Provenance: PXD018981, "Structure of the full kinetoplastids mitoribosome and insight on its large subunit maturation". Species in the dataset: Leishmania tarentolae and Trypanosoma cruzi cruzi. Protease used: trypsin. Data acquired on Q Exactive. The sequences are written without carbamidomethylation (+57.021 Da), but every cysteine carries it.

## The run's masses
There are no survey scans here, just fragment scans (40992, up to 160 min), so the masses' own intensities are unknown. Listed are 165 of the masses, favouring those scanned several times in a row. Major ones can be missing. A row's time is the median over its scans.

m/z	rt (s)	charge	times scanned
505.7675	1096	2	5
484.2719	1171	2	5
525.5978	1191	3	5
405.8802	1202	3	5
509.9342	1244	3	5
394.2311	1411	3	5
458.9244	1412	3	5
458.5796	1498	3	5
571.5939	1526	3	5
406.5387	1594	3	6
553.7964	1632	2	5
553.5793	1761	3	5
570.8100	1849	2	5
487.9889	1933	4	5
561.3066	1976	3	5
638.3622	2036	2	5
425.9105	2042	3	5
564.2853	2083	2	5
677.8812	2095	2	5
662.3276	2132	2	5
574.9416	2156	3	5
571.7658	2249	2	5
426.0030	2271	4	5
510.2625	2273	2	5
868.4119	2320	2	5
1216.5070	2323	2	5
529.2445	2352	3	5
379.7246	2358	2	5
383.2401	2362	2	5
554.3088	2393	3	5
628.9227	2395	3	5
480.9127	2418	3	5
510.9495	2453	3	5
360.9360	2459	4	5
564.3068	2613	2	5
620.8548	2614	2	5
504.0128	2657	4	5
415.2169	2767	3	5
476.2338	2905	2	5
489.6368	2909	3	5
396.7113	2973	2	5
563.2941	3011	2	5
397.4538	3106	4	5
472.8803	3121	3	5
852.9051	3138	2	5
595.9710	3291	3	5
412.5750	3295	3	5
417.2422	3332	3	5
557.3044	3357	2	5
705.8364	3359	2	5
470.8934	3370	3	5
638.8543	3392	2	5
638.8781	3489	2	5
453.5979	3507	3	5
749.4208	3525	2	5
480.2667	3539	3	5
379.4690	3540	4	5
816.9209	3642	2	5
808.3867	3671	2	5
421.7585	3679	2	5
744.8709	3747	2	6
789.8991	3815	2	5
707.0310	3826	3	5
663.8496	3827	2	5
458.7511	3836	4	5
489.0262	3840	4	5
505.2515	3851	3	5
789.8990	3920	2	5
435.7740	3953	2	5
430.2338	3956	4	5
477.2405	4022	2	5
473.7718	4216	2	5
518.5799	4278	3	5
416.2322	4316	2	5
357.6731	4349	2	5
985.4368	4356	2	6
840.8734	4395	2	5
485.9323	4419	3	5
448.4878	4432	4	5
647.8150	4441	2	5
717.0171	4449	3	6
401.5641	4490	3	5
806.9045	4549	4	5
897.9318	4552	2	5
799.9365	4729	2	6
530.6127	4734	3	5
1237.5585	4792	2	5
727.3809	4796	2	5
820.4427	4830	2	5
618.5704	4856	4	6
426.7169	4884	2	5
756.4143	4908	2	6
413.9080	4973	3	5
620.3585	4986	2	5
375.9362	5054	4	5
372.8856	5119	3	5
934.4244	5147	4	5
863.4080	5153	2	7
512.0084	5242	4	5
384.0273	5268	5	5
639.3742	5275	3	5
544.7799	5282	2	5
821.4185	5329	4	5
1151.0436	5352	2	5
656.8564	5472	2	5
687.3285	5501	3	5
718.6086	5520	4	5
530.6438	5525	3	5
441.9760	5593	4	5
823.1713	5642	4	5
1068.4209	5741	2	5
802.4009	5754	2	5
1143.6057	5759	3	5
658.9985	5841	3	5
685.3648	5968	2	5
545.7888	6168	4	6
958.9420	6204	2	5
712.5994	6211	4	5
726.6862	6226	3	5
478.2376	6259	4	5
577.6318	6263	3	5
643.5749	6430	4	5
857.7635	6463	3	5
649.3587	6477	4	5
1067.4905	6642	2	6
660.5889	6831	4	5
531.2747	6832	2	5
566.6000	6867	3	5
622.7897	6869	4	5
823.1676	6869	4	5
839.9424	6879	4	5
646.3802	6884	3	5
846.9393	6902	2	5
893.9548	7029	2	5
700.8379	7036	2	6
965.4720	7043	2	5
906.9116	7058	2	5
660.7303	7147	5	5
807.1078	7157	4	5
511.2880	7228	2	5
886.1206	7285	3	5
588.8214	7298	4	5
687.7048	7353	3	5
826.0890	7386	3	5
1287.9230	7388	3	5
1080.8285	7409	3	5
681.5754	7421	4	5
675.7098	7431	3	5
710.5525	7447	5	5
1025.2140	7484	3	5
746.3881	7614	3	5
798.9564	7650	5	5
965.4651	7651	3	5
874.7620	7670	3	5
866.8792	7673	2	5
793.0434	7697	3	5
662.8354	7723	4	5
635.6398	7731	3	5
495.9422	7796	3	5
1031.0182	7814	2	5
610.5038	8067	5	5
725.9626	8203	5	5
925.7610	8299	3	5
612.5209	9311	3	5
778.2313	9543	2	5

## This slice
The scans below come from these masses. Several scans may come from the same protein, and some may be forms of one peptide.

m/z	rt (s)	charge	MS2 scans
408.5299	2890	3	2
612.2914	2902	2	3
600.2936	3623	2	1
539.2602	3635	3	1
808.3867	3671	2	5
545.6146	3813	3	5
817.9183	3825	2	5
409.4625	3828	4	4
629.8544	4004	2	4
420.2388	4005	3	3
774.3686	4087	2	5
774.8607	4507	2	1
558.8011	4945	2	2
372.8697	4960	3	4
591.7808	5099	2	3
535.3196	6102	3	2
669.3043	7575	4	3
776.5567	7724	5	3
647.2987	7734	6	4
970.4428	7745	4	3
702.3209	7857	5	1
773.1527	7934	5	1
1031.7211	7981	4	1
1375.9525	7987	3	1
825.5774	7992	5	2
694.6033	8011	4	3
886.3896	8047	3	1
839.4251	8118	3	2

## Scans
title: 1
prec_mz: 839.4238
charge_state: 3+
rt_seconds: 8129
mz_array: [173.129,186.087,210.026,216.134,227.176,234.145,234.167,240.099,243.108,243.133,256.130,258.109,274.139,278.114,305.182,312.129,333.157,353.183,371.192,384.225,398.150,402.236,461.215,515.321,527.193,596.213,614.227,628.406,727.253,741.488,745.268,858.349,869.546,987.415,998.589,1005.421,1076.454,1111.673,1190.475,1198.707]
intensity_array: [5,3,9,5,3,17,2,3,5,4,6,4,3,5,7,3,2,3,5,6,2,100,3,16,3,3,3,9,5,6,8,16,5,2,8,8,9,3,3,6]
Identified fragments: {"int. AN": 186.087, "y2-H2O": 216.134, "int. LL": 227.176, "y2": 234.145, "int. EQ-H2O": 240.099, "int. NQ": 243.108, "int. IE": 243.133, "int. PAS": 256.130, "int. EQ": 258.109, "y3": 305.182, "int. FAN": 333.157, "int. IEQ-H2O": 353.183, "int. IEQ": 371.192, "y4-H2O": 384.225, "b3": 398.150, "y4": 402.236, "int. FANQ": 461.215, "y5": 515.321, "b4": 527.193, "b5-H2O": 596.213, "b5": 614.227, "y6": 628.406, "b6-H2O": 727.253, "y7": 741.488, "b6": 745.268, "b7": 858.349, "y8": 869.546, "b8-H2O": 987.415, "y9": 998.589, "b8": 1005.421, "b9": 1076.454, "y10": 1111.673, "y11": 1198.707}
Potential peptides:
1. EMHESMIFANQSIEQLLIPASK | 0.99

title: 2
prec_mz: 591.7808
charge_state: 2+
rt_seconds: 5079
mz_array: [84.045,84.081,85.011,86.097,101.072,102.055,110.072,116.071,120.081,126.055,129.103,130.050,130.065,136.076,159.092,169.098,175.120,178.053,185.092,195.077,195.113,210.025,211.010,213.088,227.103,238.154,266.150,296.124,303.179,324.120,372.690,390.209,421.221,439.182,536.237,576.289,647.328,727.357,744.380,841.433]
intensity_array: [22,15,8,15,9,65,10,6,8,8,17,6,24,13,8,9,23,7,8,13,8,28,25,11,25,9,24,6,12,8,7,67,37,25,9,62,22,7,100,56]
Identified fragments: {"a1": 84.045, "immonium Q": 101.072, "immonium E": 102.055, "immonium W": 159.092, "int. PA": 169.098, "y1": 175.120, "a2": 185.092, "b2-H2O": 195.077, "int. PP": 195.113, "b2": 213.088, "int. EP": 227.103, "int. PPA": 266.150, "y2": 303.179, "b3-H2O": 324.120, "y6^2+": 372.690, "y3": 390.209, "y7^2+": 421.221, "b4": 439.182, "b5": 536.237, "y4": 576.289, "y5": 647.328, "y6-NH3": 727.357, "y6": 744.380, "y7": 841.433}
Potential peptides:
1. (-17.03)-QTEPPAWSQR | 0.99

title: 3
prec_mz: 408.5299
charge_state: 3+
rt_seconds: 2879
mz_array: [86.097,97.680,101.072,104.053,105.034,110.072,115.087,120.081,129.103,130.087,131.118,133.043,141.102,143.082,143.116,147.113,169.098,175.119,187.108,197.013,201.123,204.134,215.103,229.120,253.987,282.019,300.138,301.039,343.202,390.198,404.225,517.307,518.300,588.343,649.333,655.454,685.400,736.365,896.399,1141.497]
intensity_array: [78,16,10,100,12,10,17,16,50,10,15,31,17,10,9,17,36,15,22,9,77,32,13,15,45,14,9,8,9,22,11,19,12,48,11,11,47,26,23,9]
Identified fragments: {"immonium L/I": 86.097, "immonium M": 104.053, "y1-H2O": 129.103, "y1-NH3": 130.087, "immonium C(cam)": 133.043, "y1": 147.113, "a2": 187.108, "y2": 204.134, "b2": 215.103, "y4": 390.198, "y5": 518.300, "y6": 649.333, "y7": 736.365, "y8": 896.399}
Potential peptides:
1. VDLCSMKGEGK | 0.99

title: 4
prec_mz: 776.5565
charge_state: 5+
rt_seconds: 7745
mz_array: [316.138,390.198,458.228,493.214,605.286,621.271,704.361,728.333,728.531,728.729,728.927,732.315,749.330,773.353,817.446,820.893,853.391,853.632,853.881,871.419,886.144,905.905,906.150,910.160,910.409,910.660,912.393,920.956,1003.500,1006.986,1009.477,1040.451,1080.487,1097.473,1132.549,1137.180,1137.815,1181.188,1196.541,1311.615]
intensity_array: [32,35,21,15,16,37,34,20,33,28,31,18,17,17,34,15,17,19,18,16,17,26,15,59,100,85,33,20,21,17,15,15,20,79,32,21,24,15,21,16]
Identified fragments: {"y4": 390.198, "y14^2+": 820.893, "y15^2+": 871.419, "y16^2+": 920.956, "y18^2+": 1006.986, "y9": 1009.477, "y29^3+": 1137.180}
Potential peptides:
1. QIPMSMWVDHQHNDFGDVTFNRVDLCSMKGEGK | 0.60

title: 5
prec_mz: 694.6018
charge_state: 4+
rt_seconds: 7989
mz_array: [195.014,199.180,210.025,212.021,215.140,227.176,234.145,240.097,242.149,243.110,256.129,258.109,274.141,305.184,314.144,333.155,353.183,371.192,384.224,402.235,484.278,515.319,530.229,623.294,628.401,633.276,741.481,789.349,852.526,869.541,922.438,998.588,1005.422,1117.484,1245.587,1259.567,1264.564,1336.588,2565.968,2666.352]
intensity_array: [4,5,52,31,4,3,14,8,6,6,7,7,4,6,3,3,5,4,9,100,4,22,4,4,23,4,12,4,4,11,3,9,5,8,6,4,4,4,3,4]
Relative to scan 1, this peptide measures about 259.13 Da heavier. The peaks in common include that scan's y2, y3, y4, y5, y6, y7, y8 and y9. Moved by the same mass: scan 1's b7 to 1117.484 (b9 here).
Identified fragments: {"int. LL-CO": 199.180, "int. LL": 227.176, "y2": 234.145, "int. EQ-H2O": 240.097, "int. QL": 242.149, "int. NQ": 243.110, "int. PAS": 256.129, "int. EQ": 258.109, "y3": 305.184, "int. ANQ": 314.144, "int. FAN": 333.155, "int. IEQ-H2O": 353.183, "int. IEQ": 371.192, "y4-H2O": 384.224, "y4": 402.235, "int. IEQL": 484.278, "y5": 515.319, "y6": 628.401, "y7": 741.481, "b13^2+": 789.349, "y8-NH3": 852.526, "y8": 869.541, "y9": 998.588, "b9": 1117.484}
Potential peptides:
1. MKEMHESMIFANQSIEQLLIPASK | 0.90

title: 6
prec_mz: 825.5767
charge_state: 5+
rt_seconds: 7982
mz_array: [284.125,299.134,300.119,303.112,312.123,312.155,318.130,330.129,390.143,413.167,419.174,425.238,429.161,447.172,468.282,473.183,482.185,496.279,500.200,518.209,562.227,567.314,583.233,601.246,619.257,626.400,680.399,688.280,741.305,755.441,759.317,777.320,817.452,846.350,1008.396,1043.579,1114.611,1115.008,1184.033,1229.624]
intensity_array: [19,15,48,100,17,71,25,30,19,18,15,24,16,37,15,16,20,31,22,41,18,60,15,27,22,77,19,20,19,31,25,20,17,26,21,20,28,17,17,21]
Identified fragments: {"int. APD": 284.125, "b3-H2O": 300.119, "int. ACA": 303.112, "int. PDV": 312.155, "b3": 318.130, "int. EEA": 330.129, "int. SACA": 390.143, "int. PDVL": 425.238, "b4-H2O": 429.161, "b4": 447.172, "int. KEPL": 468.282, "int. PDVLA": 496.279, "b5-H2O": 500.200, "b5": 518.209, "int. PDVLAA": 567.314, "b6-H2O": 601.246, "b6": 619.257, "y5": 626.400, "b7-H2O": 688.280, "y6": 755.441, "b8-H2O": 759.317, "b8": 777.320, "b10": 1008.396, "y8": 1043.579, "y9": 1114.611, "y18^2+": 1115.008, "y10": 1229.624}
Potential peptides:
1. STEEATSACAAPDVLAAIHDCIDQACHDACKEPLQLR | 0.90

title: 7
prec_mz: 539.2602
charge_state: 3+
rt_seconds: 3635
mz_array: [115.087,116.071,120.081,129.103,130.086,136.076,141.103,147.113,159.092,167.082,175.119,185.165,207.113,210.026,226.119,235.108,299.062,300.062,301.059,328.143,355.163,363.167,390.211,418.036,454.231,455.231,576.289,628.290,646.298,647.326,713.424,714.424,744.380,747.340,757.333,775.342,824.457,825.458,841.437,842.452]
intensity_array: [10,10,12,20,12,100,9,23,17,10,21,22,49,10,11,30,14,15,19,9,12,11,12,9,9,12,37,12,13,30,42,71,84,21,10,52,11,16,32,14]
Against scan 2, this peptide measures about 433.21 Da heavier. Recurring here: scan 2's y1, y3, y4, y5, y6 and y7. Shifted by that mass: that scan's b2 to 646.298 (b5 here).
Identified fragments: {"immonium W": 159.092, "y1": 175.119, "y3": 390.211, "y4": 576.289, "b5-H2O": 628.290, "b5": 646.298, "y5": 647.326, "y6": 744.380, "b6-H2O": 757.333, "b6": 775.342, "y7": 841.437}
Potential peptides:
1. EMRQTEPPAWSQR | 0.99

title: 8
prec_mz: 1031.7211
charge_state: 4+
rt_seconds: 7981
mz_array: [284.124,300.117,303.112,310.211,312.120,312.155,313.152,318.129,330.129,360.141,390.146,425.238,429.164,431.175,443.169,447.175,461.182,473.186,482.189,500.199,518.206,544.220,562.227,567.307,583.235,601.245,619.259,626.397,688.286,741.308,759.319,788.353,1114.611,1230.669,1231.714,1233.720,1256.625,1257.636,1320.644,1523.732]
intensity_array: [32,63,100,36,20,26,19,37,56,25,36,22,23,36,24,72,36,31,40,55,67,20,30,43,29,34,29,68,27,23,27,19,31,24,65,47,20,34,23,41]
The same neutral mass as scan 6, in a different charge state and at about the same time. Recurring here: scan 6's b3, b4, b5, b6, y5 and y9.
Identified fragments: {"int. APD": 284.124, "b3-H2O": 300.117, "int. ACA": 303.112, "int. EEA-H2O": 312.120, "int. PDV": 312.155, "b3": 318.129, "int. EEA": 330.129, "int. TEE": 360.141, "int. SACA": 390.146, "int. PDVL": 425.238, "b4-H2O": 429.164, "int. TEEA": 431.175, "b4": 447.175, "b5-H2O": 500.199, "b5": 518.206, "b6-H2O": 601.245, "b6": 619.259, "y5": 626.397, "b7-H2O": 688.286, "b8-H2O": 759.319, "y9": 1114.611}
Potential peptides:
1. STEEATSACAAPDVLAAIHDCIDQACHDACKEPLQLR | 0.60

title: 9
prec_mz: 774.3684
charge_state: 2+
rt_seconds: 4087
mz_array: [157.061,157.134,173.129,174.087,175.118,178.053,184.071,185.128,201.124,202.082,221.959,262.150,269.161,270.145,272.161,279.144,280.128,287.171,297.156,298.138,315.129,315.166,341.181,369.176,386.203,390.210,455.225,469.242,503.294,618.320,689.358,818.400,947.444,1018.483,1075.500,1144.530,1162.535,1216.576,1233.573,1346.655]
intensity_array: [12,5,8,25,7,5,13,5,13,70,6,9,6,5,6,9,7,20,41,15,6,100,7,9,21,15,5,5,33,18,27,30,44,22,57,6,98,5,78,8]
Identified fragments: {"int. LA-CO": 157.134, "int. SL-CO": 173.129, "a2": 174.087, "y1": 175.118, "b2-H2O": 184.071, "int. LA": 185.128, "int. SL": 201.124, "b2": 202.082, "y2": 262.150, "int. SLA": 272.161, "a3": 287.171, "b3-H2O": 297.156, "b3-NH3": 298.138, "b3": 315.166, "b4-NH3": 369.176, "b4": 386.203, "y3": 390.210, "b5-H2O": 455.225, "y4": 503.294, "y5": 618.320, "y6": 689.358, "y7": 818.400, "y8": 947.444, "y9": 1018.483, "y10": 1075.500, "y11-H2O": 1144.530, "y11": 1162.535, "y12": 1233.573, "y13": 1346.655}
Potential peptides:
1. NSLASGAEEADIQSR | 0.99

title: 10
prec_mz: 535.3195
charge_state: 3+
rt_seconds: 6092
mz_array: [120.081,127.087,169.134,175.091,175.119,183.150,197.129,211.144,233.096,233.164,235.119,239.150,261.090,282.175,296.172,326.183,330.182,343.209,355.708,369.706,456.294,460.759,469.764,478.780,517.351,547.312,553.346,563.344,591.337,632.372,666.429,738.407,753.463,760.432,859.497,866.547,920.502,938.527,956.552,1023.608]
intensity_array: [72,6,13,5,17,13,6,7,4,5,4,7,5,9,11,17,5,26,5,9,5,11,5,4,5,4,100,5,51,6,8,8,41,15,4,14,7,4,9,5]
Identified fragments: {"b2-NH3^2+": 120.081, "y1": 175.119, "b2-NH3": 239.150, "b5^2+": 296.172, "y3-NH3": 326.183, "y3": 343.209, "b6^2+": 369.706, "y4": 456.294, "b8-H2O^2+": 460.759, "b8^2+": 469.764, "y5": 553.346, "a5": 563.344, "b5": 591.337, "y6": 666.429, "b6": 738.407, "y7": 753.463, "y8": 866.547, "b8-H2O": 920.502, "b8": 938.527}
Potential peptides:
1. VRPTHFLSLPLPAR | 0.99
Likely interfering peptide: LPHASLTEAMEPVQDTLKR/4 at m/z 534.78, with b2 211.144, y5 632.372, y6 760.432, y7 859.497, y8 956.552

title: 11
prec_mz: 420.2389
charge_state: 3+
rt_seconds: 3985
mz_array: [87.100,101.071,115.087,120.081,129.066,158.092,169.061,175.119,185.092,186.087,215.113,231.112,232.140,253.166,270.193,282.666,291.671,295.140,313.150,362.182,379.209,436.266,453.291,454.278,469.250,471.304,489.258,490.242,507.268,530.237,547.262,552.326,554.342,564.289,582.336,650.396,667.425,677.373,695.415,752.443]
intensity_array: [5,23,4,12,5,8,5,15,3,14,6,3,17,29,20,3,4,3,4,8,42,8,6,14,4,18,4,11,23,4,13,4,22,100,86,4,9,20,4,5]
Identified fragments: {"immonium Q": 101.071, "immonium F": 120.081, "y1-NH3": 158.092, "y1": 175.119, "int. PS": 185.092, "int. GQ": 186.087, "y2-NH3": 215.113, "y2": 232.140, "b2-NH3": 253.166, "b2": 270.193, "b5-H2O^2+": 282.666, "b5^2+": 291.671, "int. PSQ-H2O": 295.140, "int. PSQ": 313.150, "y3-NH3": 362.182, "y3": 379.209, "b4-H2O": 436.266, "b4": 454.278, "int. RPSQ": 469.250, "y4-H2O": 489.258, "y4-NH3": 490.242, "y4": 507.268, "y5-NH3": 547.262, "a5": 554.342, "y5": 564.289, "b5": 582.336, "a6": 667.425, "y6": 677.373, "b6": 695.415, "b7": 752.443}
Potential peptides:
1. IRPSQIGQFGR | 0.99

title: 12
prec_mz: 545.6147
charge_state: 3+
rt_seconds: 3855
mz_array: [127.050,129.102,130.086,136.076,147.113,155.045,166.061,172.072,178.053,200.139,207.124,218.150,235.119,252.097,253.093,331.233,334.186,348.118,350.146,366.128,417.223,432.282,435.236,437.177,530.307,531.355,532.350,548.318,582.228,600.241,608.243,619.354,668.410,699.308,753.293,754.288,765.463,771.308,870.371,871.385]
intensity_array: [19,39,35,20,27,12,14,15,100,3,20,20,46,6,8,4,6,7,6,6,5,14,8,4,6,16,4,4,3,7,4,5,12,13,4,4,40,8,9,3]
Identified fragments: {"y1-H2O": 129.102, "y1-NH3": 130.086, "immonium Y": 136.076, "y1": 147.113, "b2-NH3": 155.045, "b2": 172.072, "y2-H2O": 200.139, "int. PH-CO": 207.124, "y2": 218.150, "int. PH": 235.119, "b3-NH3": 252.097, "int. HD": 253.093, "y3": 331.233, "int. VPH": 334.186, "int. DSY-H2O": 348.118, "int. PHD": 350.146, "int. DSY": 366.128, "y4": 432.282, "int. PHVT": 435.236, "int. PHDS": 437.177, "y5": 531.355, "int. PHVTI": 548.318, "int. PHDSY": 600.241, "b6": 608.243, "int. PHVTIA": 619.354, "y6": 668.410, "int. PHDSYV": 699.308, "b7-H2O": 753.293, "y7": 765.463, "b7": 771.308, "b8": 870.371}
Potential peptides:
1. GNPHDSYVPHVTIAK | 0.99

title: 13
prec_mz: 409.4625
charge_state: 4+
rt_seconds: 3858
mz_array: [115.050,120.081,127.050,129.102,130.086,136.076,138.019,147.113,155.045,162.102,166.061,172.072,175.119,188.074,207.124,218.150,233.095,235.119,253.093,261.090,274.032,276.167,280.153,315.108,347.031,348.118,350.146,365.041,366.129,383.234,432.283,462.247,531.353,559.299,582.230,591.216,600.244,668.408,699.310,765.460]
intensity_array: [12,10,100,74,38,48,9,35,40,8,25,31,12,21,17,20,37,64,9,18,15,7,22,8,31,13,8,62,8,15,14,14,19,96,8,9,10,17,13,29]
Same neutral mass as scan 12, in a different charge state and at about the same time. Shared peaks include scan 12's b2, y1, y2, y4, y5, y6 and y7.
Identified fragments: {"y1-H2O": 129.102, "y1-NH3": 130.086, "immonium Y": 136.076, "y1": 147.113, "b2-NH3": 155.045, "b2": 172.072, "y2": 218.150, "int. DSY-H2O": 348.118, "int. PHD": 350.146, "int. DSY": 366.129, "y7^2+": 383.234, "y4": 432.283, "y5": 531.353, "b6-NH3": 591.216, "int. PHDSY": 600.244, "y6": 668.408, "int. PHDSYV": 699.310, "y7": 765.460}
Potential peptides:
1. GNPHDSYVPHVTIAK | 0.99

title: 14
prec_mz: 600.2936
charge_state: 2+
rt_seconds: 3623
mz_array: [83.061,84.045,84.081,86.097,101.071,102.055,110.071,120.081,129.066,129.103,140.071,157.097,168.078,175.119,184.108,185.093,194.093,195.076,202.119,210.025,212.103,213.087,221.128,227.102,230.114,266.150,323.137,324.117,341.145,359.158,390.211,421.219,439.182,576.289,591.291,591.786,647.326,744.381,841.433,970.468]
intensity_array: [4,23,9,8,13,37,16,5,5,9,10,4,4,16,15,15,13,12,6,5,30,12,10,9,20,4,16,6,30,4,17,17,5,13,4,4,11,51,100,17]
Compared with scan 2, the neutral mass is about 17.03 Da heavier. Shared peaks include scan 2's y1, y3, y4, y5, y6, y7 and y7^2+. Shifted by that mass: that scan's b2 to 230.114.
Identified fragments: {"immonium E-H2O": 84.045, "a1": 101.071, "immonium E": 102.055, "y1": 175.119, "a2": 202.119, "b2-H2O": 212.103, "b2-NH3": 213.087, "int. EP": 227.102, "b2": 230.114, "int. PPA": 266.150, "b3-H2O": 341.145, "b3": 359.158, "y3": 390.211, "y7^2+": 421.219, "b4-NH3": 439.182, "y4": 576.289, "prec-H2O^2+": 591.291, "prec-NH3^2+": 591.786, "y5": 647.326, "y6": 744.381, "y7": 841.433, "y8": 970.468}
Potential peptides:
1. QTEPPAWSQR | 0.99

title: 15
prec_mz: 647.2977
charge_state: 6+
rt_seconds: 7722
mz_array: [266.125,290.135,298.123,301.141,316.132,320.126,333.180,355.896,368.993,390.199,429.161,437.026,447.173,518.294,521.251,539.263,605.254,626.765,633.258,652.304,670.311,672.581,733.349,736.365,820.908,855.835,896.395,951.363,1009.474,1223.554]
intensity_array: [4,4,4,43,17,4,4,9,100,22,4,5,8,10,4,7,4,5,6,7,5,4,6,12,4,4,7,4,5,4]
Against scan 3, the neutral mass is about 2655.17 Da heavier. The peaks in common include scan 3's y4, y5, y7 and y8.
Identified fragments: {"int. PMS-H2O": 298.123, "int. PMS": 316.132, "int. DFG": 320.126, "y3": 333.180, "y4": 390.199, "int. PMSM": 447.173, "y5": 518.294, "b5-H2O": 539.263, "b6-H2O": 670.311, "y7": 736.365, "y14^2+": 820.908, "y8": 896.395, "y9": 1009.474, "y11": 1223.554}
Potential peptides:
1. QIPMSMWVDHQHNDFGDVTFNRVDLCSMKGEGK | 0.90

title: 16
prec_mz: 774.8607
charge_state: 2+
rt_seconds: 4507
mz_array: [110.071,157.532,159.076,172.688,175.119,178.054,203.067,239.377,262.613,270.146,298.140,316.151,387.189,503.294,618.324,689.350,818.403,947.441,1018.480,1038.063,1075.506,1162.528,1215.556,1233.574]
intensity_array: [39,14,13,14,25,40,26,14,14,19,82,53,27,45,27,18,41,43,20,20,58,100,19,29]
Against scan 9, this peptide measures about 0.98 Da heavier. The peaks in common include that scan's y5, y6, y7, y8, y9, y10, y11 and y12. Shifted by that mass: scan 9's b2 to 203.067, b3 to 316.151, b4 to 387.189.
Identified fragments: {"int. AS": 159.076, "y1": 175.119, "b2": 203.067, "b3-H2O": 298.140, "b3": 316.151, "b4": 387.189, "y4": 503.294, "y5": 618.324, "y6": 689.350, "y7": 818.403, "y8": 947.441, "y9": 1018.480, "y10": 1075.506, "y11": 1162.528, "y12-H2O": 1215.556, "y12": 1233.574}
Potential peptides:
1. N(+0.98)SLASGAEEADIQSR | 0.98

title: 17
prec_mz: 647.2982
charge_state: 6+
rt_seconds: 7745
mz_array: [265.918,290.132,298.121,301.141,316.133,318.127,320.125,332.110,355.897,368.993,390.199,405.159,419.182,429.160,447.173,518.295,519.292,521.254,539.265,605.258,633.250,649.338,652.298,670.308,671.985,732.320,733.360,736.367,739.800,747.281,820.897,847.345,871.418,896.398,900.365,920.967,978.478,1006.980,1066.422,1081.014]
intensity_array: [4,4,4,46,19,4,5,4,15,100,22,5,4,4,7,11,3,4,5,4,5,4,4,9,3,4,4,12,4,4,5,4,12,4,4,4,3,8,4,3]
The same precursor as scan 15 and at about the same time. Recurring here: that scan's y4, y5, y7, y8 and y14^2+.
Identified fragments: {"int. PMS-H2O": 298.121, "int. PMS": 316.133, "int. DFG": 320.125, "y4": 390.199, "int. SMW": 405.159, "int. PMSM": 447.173, "y5": 518.295, "b5-H2O": 539.265, "int. PMSMW": 633.250, "y6": 649.338, "b6-H2O": 670.308, "int. PMSMWV": 732.320, "y7": 736.367, "y14^2+": 820.897, "y15^2+": 871.418, "y8": 896.398, "y16^2+": 920.967, "y17^2+": 978.478, "y18^2+": 1006.980}
Potential peptides:
1. QIPMSMWVDHQHNDFGDVTFNRVDLCSMKGEGK | 0.90

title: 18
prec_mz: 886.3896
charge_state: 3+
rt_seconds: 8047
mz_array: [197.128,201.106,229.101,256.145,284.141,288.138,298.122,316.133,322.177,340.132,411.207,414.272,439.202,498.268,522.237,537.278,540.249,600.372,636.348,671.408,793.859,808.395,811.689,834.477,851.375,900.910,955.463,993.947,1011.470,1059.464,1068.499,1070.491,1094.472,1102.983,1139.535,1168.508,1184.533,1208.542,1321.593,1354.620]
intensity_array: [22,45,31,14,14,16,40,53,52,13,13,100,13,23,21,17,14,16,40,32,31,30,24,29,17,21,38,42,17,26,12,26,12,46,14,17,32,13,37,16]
Identified fragments: {"a2": 197.128, "int. PM-CO": 201.106, "int. PM": 229.101, "int. PMS-H2O": 298.122, "int. PMS": 316.133, "b3": 322.177, "b5-H2O": 522.237, "y4": 537.278, "b5": 540.249, "y5": 636.348, "y13^2+": 793.859, "y7": 808.395, "y20^3+": 811.689, "y14^2+": 851.375, "y15^2+": 900.910, "y8": 955.463, "y16^2+": 993.947, "y17^2+": 1059.464, "y9": 1070.491, "y18-NH3^2+": 1094.472, "y18^2+": 1102.983, "y19^2+": 1168.508, "y10": 1184.533, "y11": 1321.593}
Potential peptides:
1. (-17.03)-QIPMSMWVDHQHNDFGDVTFNR | 0.99

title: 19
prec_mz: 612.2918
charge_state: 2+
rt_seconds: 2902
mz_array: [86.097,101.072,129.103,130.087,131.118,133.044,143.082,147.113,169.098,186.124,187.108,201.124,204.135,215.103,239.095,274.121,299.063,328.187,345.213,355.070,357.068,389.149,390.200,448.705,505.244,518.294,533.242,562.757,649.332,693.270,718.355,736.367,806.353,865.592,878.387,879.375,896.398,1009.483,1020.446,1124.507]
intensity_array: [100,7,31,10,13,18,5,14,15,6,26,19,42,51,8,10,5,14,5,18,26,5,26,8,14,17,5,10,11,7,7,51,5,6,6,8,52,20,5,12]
The same neutral mass as scan 3, in a different charge state and at about the same time. The peaks in common include scan 3's b2, y1, y2, y4, y5, y6, y7 and y8.
Identified fragments: {"immonium L/I": 86.097, "y1-H2O": 129.103, "y1-NH3": 130.087, "immonium C(cam)": 133.044, "y1": 147.113, "y2-H2O": 186.124, "a2": 187.108, "y2": 204.135, "b2": 215.103, "int. LC": 274.121, "b3": 328.187, "int. DLC": 389.149, "y4": 390.200, "y8^2+": 448.705, "y9^2+": 505.244, "y5": 518.294, "y10^2+": 562.757, "y6": 649.332, "y7-H2O": 718.355, "y7": 736.367, "y8-H2O": 878.387, "y8-NH3": 879.375, "y8": 896.398, "y9": 1009.483, "b9": 1020.446, "y10": 1124.507}
Potential peptides:
1. VDLCSMKGEGK | 0.99

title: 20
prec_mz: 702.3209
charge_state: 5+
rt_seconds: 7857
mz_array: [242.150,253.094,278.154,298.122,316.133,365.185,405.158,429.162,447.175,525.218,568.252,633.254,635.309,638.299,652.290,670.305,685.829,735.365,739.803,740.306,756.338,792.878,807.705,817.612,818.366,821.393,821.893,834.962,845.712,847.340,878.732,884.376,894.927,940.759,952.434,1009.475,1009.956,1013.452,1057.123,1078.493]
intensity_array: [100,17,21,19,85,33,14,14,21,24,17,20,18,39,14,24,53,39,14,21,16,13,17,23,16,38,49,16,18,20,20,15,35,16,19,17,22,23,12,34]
Compared with scan 15, the neutral mass is about 371.17 Da lighter. Shifted by that mass, divided by the ion's charge: scan 15's y7 to 365.185 (y3 here), y8 to 525.218 (y4 here), y9 to 638.299 (y5 here), y14^2+ to 635.309 (y10^2+ here).
Identified fragments: {"b2": 242.150, "int. DH": 253.094, "y2": 278.154, "int. PMS-H2O": 298.122, "int. PMS": 316.133, "y3": 365.185, "int. SMW": 405.158, "int. PMSM": 447.175, "y4": 525.218, "int. PMSMW": 633.254, "y10^2+": 635.309, "y5": 638.299, "b6-H2O": 670.305, "y11^2+": 685.829, "y12^2+": 735.365, "y13^2+": 792.878, "y14^2+": 821.393, "y14^2+ isotope": 821.893, "y21^3+": 845.712, "y22^3+": 878.732, "y15^2+": 894.927, "y23^3+": 940.759, "y16^2+": 952.434, "y17^2+": 1009.475, "y25^3+": 1013.452, "y26^3+": 1057.123}
Potential peptides:
1. QIPMSMWVDHQHNDFGDVTFNRVDLCSMK | 0.99

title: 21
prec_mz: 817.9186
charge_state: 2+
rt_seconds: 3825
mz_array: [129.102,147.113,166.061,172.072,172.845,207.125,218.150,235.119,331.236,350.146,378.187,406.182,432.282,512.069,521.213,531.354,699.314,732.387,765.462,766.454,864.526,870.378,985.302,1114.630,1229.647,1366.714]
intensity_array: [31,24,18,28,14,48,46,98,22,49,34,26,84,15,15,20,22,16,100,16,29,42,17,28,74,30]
Same neutral mass as scan 12, in a different charge state. The peaks in common include that scan's b2, b8, y1, y2, y3, y4, y5 and y7.
Identified fragments: {"y1-H2O": 129.102, "y1": 147.113, "b2": 172.072, "int. PH-CO": 207.125, "y2": 218.150, "int. PH": 235.119, "y3": 331.236, "int. PHD": 350.146, "a4": 378.187, "b4": 406.182, "y4": 432.282, "b5": 521.213, "y5": 531.354, "int. PHDSYV": 699.314, "y13^2+": 732.387, "y7": 765.462, "y8": 864.526, "b8": 870.378, "y10": 1114.630, "y11": 1229.647, "y12": 1366.714}
Potential peptides:
1. GNPHDSYVPHVTIAK | 0.99

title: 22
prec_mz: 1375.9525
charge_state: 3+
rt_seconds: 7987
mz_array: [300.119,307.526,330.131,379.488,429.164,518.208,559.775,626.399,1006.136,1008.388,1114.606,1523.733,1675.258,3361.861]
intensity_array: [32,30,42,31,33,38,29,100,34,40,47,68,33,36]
Identified fragments: {"b3-H2O": 300.119, "int. EEA": 330.131, "b4-H2O": 429.164, "b5": 518.208, "y5": 626.399, "b10": 1008.388, "y9": 1114.606, "y26^2+": 1523.733}
Potential peptides:
1. STEEATSACAAPDVLAAIHDCIDQ(+0.98)ACHDACKEPLQLR via the M+1 peak | 0.55

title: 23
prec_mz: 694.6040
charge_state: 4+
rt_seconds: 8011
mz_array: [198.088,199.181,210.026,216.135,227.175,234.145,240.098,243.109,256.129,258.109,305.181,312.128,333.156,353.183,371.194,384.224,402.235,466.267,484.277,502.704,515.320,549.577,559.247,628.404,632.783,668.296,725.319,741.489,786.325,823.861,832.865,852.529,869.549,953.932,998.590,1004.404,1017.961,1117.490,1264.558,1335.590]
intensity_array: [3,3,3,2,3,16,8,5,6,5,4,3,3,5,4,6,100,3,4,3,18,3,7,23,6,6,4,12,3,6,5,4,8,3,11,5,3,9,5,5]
Same precursor as scan 5 and at about the same time. The peaks in common include scan 5's y2, y3, y4, y5, y6, y7, y8 and y9.
Identified fragments: {"int. LL-CO": 199.181, "y2-H2O": 216.135, "int. LL": 227.175, "y2": 234.145, "int. EQ-H2O": 240.098, "int. NQ": 243.109, "int. PAS": 256.129, "int. EQ": 258.109, "y3": 305.181, "int. FAN": 333.156, "int. IEQ-H2O": 353.183, "int. IEQ": 371.194, "y4-H2O": 384.224, "y4": 402.235, "int. IEQL": 484.277, "b8^2+": 502.704, "y5": 515.320, "b9^2+": 559.247, "y6": 628.404, "b10^2+": 632.783, "b11^2+": 668.296, "b12^2+": 725.319, "y7": 741.489, "b6": 786.325, "b14-H2O^2+": 823.861, "b14^2+": 832.865, "y8-NH3": 852.529, "y8": 869.549, "b16^2+": 953.932, "y9": 998.590, "b8": 1004.404, "b17^2+": 1017.961, "b9": 1117.490, "b10": 1264.558, "b11": 1335.590}
Potential peptides:
1. MKEMHESMIFANQSIEQLLIPASK | 0.99

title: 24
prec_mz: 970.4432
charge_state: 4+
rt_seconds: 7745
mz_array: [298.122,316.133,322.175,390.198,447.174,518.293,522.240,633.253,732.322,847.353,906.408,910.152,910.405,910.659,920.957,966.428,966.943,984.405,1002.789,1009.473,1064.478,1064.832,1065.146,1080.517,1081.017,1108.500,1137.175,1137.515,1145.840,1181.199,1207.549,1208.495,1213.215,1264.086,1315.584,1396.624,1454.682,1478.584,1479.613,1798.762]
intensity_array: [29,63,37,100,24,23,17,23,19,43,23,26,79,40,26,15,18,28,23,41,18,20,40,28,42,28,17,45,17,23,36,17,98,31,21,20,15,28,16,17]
Same neutral mass as scan 15, in a different charge state and at about the same time. Recurring here: that scan's y4, y5 and y9.
Identified fragments: {"int. PMS-H2O": 298.122, "int. PMS": 316.133, "b3-NH3": 322.175, "y4": 390.198, "int. PMSM": 447.174, "y5": 518.293, "int. PMSMW": 633.253, "int. PMSMWV": 732.322, "y31^4+": 910.152, "y31^4+ isotope": 910.405, "y31^4+ 2nd isotope": 910.659, "y16^2+": 920.957, "y9": 1009.473, "y27^3+": 1064.478, "y19^2+": 1080.517, "y19^2+ isotope": 1081.017, "y29^3+": 1137.175, "y29^3+ isotope": 1137.515, "b10-H2O": 1207.549, "y31^3+": 1213.215}
Potential peptides:
1. QIPMSMWVDHQHNDFGDVTFNRVDLCSMKGEGK | 0.90

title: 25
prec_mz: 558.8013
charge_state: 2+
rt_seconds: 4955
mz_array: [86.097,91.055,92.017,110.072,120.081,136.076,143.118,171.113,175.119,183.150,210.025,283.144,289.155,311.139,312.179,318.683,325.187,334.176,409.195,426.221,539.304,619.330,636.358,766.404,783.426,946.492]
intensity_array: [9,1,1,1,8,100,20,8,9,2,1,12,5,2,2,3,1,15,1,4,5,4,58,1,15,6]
Identified fragments: {"immonium L/I": 86.097, "immonium H": 110.072, "immonium F": 120.081, "immonium Y": 136.076, "a2": 143.118, "b2": 171.113, "y1": 175.119, "int. YF-CO": 283.144, "int. YF": 311.139, "y2": 312.179, "y5^2+": 318.683, "int. PIN": 325.187, "b3": 334.176, "y3-NH3": 409.195, "y3": 426.221, "y4": 539.304, "y5-NH3": 619.330, "y5": 636.358, "y6-NH3": 766.404, "y6": 783.426, "y7": 946.492}
Potential peptides:
1. GLYFPINHR | 0.99

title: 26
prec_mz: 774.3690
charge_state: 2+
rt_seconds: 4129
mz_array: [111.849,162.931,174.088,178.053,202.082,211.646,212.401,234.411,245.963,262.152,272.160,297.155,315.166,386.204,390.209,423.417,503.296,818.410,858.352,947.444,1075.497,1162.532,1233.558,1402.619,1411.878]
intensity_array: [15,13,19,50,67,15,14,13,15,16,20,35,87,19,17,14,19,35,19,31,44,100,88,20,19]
The same precursor as scan 9. Recurring here: scan 9's y2, y3, y4, y7, y8, y10, y11 and y12.
Identified fragments: {"a2": 174.088, "b2": 202.082, "y2": 262.152, "int. SLA": 272.160, "b3-H2O": 297.155, "b3": 315.166, "b4": 386.204, "y3": 390.209, "y4": 503.296, "y7": 818.410, "y8": 947.444, "y10": 1075.497, "y11": 1162.532, "y12": 1233.558}
Potential peptides:
1. NSLASGAEEADIQSR | 0.99

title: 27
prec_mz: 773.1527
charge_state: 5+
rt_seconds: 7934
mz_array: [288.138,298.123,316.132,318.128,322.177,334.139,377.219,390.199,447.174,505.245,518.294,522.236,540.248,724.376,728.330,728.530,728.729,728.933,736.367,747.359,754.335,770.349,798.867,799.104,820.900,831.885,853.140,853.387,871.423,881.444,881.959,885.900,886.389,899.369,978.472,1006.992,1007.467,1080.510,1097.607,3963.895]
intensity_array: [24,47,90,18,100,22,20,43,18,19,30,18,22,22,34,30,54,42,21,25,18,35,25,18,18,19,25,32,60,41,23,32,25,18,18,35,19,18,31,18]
Compared with scan 15, the neutral mass is about 17.02 Da lighter. Recurring here: scan 15's y4, y5, y7 and y14^2+.
Identified fragments: {"int. PMS-H2O": 298.123, "int. PMS": 316.132, "b3": 322.177, "y4": 390.199, "int. PMSM": 447.174, "y9^2+": 505.245, "y5": 518.294, "b5-H2O": 522.236, "b5": 540.248, "y31^5+": 728.330, "y31^5+ isotope": 728.530, "y31^5+ 2nd isotope": 728.729, "y31^5+ 3rd isotope": 728.933, "y7": 736.367, "y13^2+": 747.359, "y14^2+": 820.900, "y15^2+": 871.423, "y17^2+": 978.472, "y19^2+": 1080.510}
Potential peptides:
1. (-17.03)-QIPMSMWVDHQHNDFGDVTFNRVDLCSMKGEGK | 0.90

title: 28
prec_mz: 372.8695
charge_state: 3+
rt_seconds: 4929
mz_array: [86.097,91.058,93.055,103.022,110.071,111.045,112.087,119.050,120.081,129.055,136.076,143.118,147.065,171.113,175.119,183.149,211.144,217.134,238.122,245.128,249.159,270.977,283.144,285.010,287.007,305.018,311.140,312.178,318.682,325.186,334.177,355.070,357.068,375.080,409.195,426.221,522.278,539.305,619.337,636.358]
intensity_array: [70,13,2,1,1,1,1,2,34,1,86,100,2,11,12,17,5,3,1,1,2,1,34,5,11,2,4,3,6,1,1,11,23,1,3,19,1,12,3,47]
Same neutral mass as scan 25, at another charge and at about the same time. Recurring here: scan 25's b2, b3, y1, y2, y3, y4, y5 and y5^2+.
Identified fragments: {"immonium L/I": 86.097, "immonium H": 110.071, "immonium R-NH3": 112.087, "immonium F": 120.081, "immonium Y": 136.076, "a2": 143.118, "b2": 171.113, "y1": 175.119, "int. PI-CO": 183.149, "int. PI": 211.144, "int. FP-CO": 217.134, "int. FP": 245.128, "int. YF-CO": 283.144, "int. YF": 311.140, "y2": 312.178, "y5^2+": 318.682, "int. PIN": 325.186, "b3": 334.177, "y3-NH3": 409.195, "y3": 426.221, "y4-NH3": 522.278, "y4": 539.305, "y5-NH3": 619.337, "y5": 636.358}
Potential peptides:
1. GLYFPINHR | 0.99

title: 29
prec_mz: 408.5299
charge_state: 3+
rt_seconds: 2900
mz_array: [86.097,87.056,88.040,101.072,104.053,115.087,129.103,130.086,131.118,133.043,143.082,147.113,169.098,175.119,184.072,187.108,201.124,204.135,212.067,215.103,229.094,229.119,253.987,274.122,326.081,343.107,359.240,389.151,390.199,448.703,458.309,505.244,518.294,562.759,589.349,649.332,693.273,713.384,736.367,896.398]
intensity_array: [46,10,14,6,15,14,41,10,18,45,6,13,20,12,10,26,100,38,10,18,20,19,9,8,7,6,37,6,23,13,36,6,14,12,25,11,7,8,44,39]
Same precursor as scan 3 and at about the same time. Recurring here: scan 3's b2, y1, y2, y4, y5, y6, y7 and y8.
Identified fragments: {"immonium L/I": 86.097, "immonium D": 88.040, "immonium M": 104.053, "y1-H2O": 129.103, "y1-NH3": 130.086, "immonium C(cam)": 133.043, "y1": 147.113, "a2": 187.108, "y2": 204.135, "b2": 215.103, "int. DLC": 389.151, "y4": 390.199, "y8^2+": 448.703, "y9^2+": 505.244, "y5": 518.294, "y10^2+": 562.759, "y6": 649.332, "y7": 736.367, "y8": 896.398}
Potential peptides:
1. VDLCSMKGEGK | 0.99

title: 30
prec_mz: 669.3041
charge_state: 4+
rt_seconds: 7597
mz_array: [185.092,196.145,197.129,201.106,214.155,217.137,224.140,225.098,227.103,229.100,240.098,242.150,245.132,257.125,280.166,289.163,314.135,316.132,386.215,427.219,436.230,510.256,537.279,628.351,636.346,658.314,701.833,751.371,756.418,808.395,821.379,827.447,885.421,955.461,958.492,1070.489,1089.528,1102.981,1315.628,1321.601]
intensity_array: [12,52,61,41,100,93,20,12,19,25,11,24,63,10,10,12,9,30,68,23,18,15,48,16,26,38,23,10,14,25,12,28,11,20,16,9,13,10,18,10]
Compared with scan 18, this peptide measures about 17.04 Da heavier. The peaks in common include scan 18's y4, y5, y7, y8, y9, y11 and y18^2+.
Identified fragments: {"a2": 214.155, "b2-H2O": 224.140, "b2": 242.150, "y2": 289.163, "int. PMS": 316.132, "y3": 436.230, "y4": 537.279, "y5": 636.346, "y6": 751.371, "y7": 808.395, "y8": 955.461, "y9": 1070.489, "y18^2+": 1102.981, "y11": 1321.601}
Potential peptides:
1. QIPMSMWVDHQHNDFGDVTFNR | 0.99
Likely interfering peptide: MIMPSLETLQQSPEMMAQNKPGGR/4 at m/z 669.33, with b2 245.132, y4 386.215, y6 628.351, y8 827.447, y9 958.492, y10 1089.528, y12 1315.628

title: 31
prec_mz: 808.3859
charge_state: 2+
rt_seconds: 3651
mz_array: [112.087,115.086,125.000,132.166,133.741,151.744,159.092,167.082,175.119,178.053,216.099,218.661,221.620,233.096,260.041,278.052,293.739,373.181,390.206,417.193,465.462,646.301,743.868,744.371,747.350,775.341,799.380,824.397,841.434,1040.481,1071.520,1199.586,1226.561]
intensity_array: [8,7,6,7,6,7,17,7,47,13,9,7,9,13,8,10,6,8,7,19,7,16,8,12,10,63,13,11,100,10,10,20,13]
The same neutral mass as scan 7, in a different charge state and at about the same time. Recurring here: that scan's b5, b6, y1, y3, y6 and y7.
Identified fragments: {"immonium R-NH3": 112.087, "immonium W": 159.092, "y1": 175.119, "int. SQ": 216.099, "a2": 233.096, "y3-NH3": 373.181, "y3": 390.206, "b3": 417.193, "b5": 646.301, "y12^2+": 743.868, "y6": 744.371, "a6": 747.350, "b6": 775.341, "prec-H2O^2+": 799.380, "y7-NH3": 824.397, "y7": 841.434, "b9": 1040.481, "y9": 1071.520, "y10": 1199.586, "b10": 1226.561}
Potential peptides:
1. EMRQTEPPAWSQR | 0.99

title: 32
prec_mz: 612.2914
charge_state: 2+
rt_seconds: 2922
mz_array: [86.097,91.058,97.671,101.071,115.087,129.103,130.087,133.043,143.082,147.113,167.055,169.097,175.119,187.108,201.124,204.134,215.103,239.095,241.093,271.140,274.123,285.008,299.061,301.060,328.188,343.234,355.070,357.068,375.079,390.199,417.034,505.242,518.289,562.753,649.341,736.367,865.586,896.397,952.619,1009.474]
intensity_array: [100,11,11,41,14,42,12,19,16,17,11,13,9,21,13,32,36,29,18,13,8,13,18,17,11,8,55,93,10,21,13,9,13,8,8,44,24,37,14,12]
Same neutral mass as scan 3, in a different charge state. Shared peaks include that scan's b2, y1, y2, y4, y5, y6, y7 and y8.
Identified fragments: {"immonium L/I": 86.097, "y1-H2O": 129.103, "y1-NH3": 130.087, "immonium C(cam)": 133.043, "y1": 147.113, "a2": 187.108, "y2": 204.134, "b2": 215.103, "int. LC": 274.123, "b3": 328.188, "y4": 390.199, "y9^2+": 505.242, "y5": 518.289, "y10^2+": 562.753, "y6": 649.341, "y7": 736.367, "y8": 896.397, "y9": 1009.474}
Potential peptides:
1. VDLCSMKGEGK | 0.99

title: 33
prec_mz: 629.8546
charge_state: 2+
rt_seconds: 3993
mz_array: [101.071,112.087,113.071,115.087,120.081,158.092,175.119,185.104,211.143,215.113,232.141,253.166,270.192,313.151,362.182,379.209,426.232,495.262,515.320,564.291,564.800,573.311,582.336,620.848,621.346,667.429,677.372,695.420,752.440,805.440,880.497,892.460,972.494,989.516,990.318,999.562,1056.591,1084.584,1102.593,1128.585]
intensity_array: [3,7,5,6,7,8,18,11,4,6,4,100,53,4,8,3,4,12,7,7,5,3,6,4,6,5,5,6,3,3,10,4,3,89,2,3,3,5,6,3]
Same neutral mass as scan 11, in a different charge state and at about the same time. Recurring here: that scan's b5, b6, b7, y1, y2, y3, y5 and y6.
Identified fragments: {"immonium Q": 101.071, "immonium R-NH3": 112.087, "immonium F": 120.081, "y1-NH3": 158.092, "y1": 175.119, "y2-NH3": 215.113, "y2": 232.141, "b2-NH3": 253.166, "b2": 270.192, "int. PSQ": 313.151, "y3-NH3": 362.182, "y3": 379.209, "int. PSQI": 426.232, "y9^2+": 495.262, "y5": 564.291, "y10-NH3^2+": 564.800, "y10^2+": 573.311, "b5": 582.336, "prec-H2O^2+": 620.848, "prec-NH3^2+": 621.346, "a6": 667.429, "y6": 677.372, "b6": 695.420, "b7": 752.440, "b8": 880.497, "y8": 892.460, "y9-NH3": 972.494, "y9": 989.516, "a10": 1056.591, "b10": 1084.584, "y10-NH3": 1128.585}
Potential peptides:
1. IRPSQIGQFGR | 0.99

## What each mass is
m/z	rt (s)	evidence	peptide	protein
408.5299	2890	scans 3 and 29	VDLCSMKGEGK	A-kinase anchor protein 7-like phosphoesterase domain-containing protein (A0A640KNW8)
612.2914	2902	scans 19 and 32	VDLCSMKGEGK	A-kinase anchor protein 7-like phosphoesterase domain-containing protein (A0A640KNW8)
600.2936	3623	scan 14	QTEPPAWSQR	A-kinase anchor protein 7-like phosphoesterase domain-containing protein (A0A640KNW8)
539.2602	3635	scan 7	EMRQTEPPAWSQR	A-kinase anchor protein 7-like phosphoesterase domain-containing protein (A0A640KNW8)
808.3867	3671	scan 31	EMRQTEPPAWSQR	A-kinase anchor protein 7-like phosphoesterase domain-containing protein (A0A640KNW8)
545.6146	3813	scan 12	GNPHDSYVPHVTIAK	A-kinase anchor protein 7-like phosphoesterase domain-containing protein (A0A640KNW8)
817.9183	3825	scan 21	GNPHDSYVPHVTIAK	A-kinase anchor protein 7-like phosphoesterase domain-containing protein (A0A640KNW8)
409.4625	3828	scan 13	GNPHDSYVPHVTIAK	A-kinase anchor protein 7-like phosphoesterase domain-containing protein (A0A640KNW8)
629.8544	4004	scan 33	IRPSQIGQFGR	A-kinase anchor protein 7-like phosphoesterase domain-containing protein (A0A640KNW8)
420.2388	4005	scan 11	IRPSQIGQFGR	A-kinase anchor protein 7-like phosphoesterase domain-containing protein (A0A640KNW8)
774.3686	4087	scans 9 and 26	NSLASGAEEADIQSR	A-kinase anchor protein 7-like phosphoesterase domain-containing protein (A0A640KNW8)
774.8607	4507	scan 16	N(+0.98)SLASGAEEADIQSR	A-kinase anchor protein 7-like phosphoesterase domain-containing protein (A0A640KNW8)
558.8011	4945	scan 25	GLYFPINHR	A-kinase anchor protein 7-like phosphoesterase domain-containing protein (A0A640KNW8)
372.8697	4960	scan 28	GLYFPINHR	A-kinase anchor protein 7-like phosphoesterase domain-containing protein (A0A640KNW8)
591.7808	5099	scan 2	(-17.03)-QTEPPAWSQR	A-kinase anchor protein 7-like phosphoesterase domain-containing protein (A0A640KNW8)
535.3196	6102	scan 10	VRPTHFLSLPLPAR	A-kinase anchor protein 7-like phosphoesterase domain-containing protein (A0A640KNW8)
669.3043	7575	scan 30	QIPMSMWVDHQHNDFGDVTFNR	A-kinase anchor protein 7-like phosphoesterase domain-containing protein (A0A640KNW8)
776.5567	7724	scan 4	QIPMSMWVDHQHNDFGDVTFNRVDLCSMKGEGK (uncertain)	A-kinase anchor protein 7-like phosphoesterase domain-containing protein (A0A640KNW8), if the peptide is right
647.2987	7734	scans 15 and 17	QIPMSMWVDHQHNDFGDVTFNRVDLCSMKGEGK	A-kinase anchor protein 7-like phosphoesterase domain-containing protein (A0A640KNW8)
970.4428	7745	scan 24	QIPMSMWVDHQHNDFGDVTFNRVDLCSMKGEGK	A-kinase anchor protein 7-like phosphoesterase domain-containing protein (A0A640KNW8)
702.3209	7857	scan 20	QIPMSMWVDHQHNDFGDVTFNRVDLCSMK	A-kinase anchor protein 7-like phosphoesterase domain-containing protein (A0A640KNW8)
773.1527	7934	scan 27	(-17.03)-QIPMSMWVDHQHNDFGDVTFNRVDLCSMKGEGK	A-kinase anchor protein 7-like phosphoesterase domain-containing protein (A0A640KNW8)
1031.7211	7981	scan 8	STEEATSACAAPDVLAAIHDCIDQACHDACKEPLQLR (uncertain)	A-kinase anchor protein 7-like phosphoesterase domain-containing protein (A0A640KNW8), if the peptide is right
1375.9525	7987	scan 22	STEEATSACAAPDVLAAIHDCIDQ(+0.98)ACHDACKEPLQLR via the M+1 peak (uncertain)	A-kinase anchor protein 7-like phosphoesterase domain-containing protein (A0A640KNW8), if the peptide is right
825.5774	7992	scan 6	STEEATSACAAPDVLAAIHDCIDQACHDACKEPLQLR	A-kinase anchor protein 7-like phosphoesterase domain-containing protein (A0A640KNW8)
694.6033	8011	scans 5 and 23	MKEMHESMIFANQSIEQLLIPASK	A-kinase anchor protein 7-like phosphoesterase domain-containing protein (A0A640KNW8)
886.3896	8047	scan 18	(-17.03)-QIPMSMWVDHQHNDFGDVTFNR	A-kinase anchor protein 7-like phosphoesterase domain-containing protein (A0A640KNW8)
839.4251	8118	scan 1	EMHESMIFANQSIEQLLIPASK	A-kinase anchor protein 7-like phosphoesterase domain-containing protein (A0A640KNW8)

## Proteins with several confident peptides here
- Scans 1, 2, 3, 5, 6, 7, 9, 10, 11, 12, 13, 14, 15, 16, 17, 18, 19, 20, 21, 23, 24, 25, 26, 27, 28, 29, 30, 31, 32 and 33: 14 peptides of A-kinase anchor protein 7-like phosphoesterase domain-containing protein (LtaPh_3207000, A0A640KNW8). These scans cover residues 16-24, 30-44, 57-83, 90-113, 128-164 and 211-269 of its 282 residues. Scans 4, 8 and 22 may belong here too.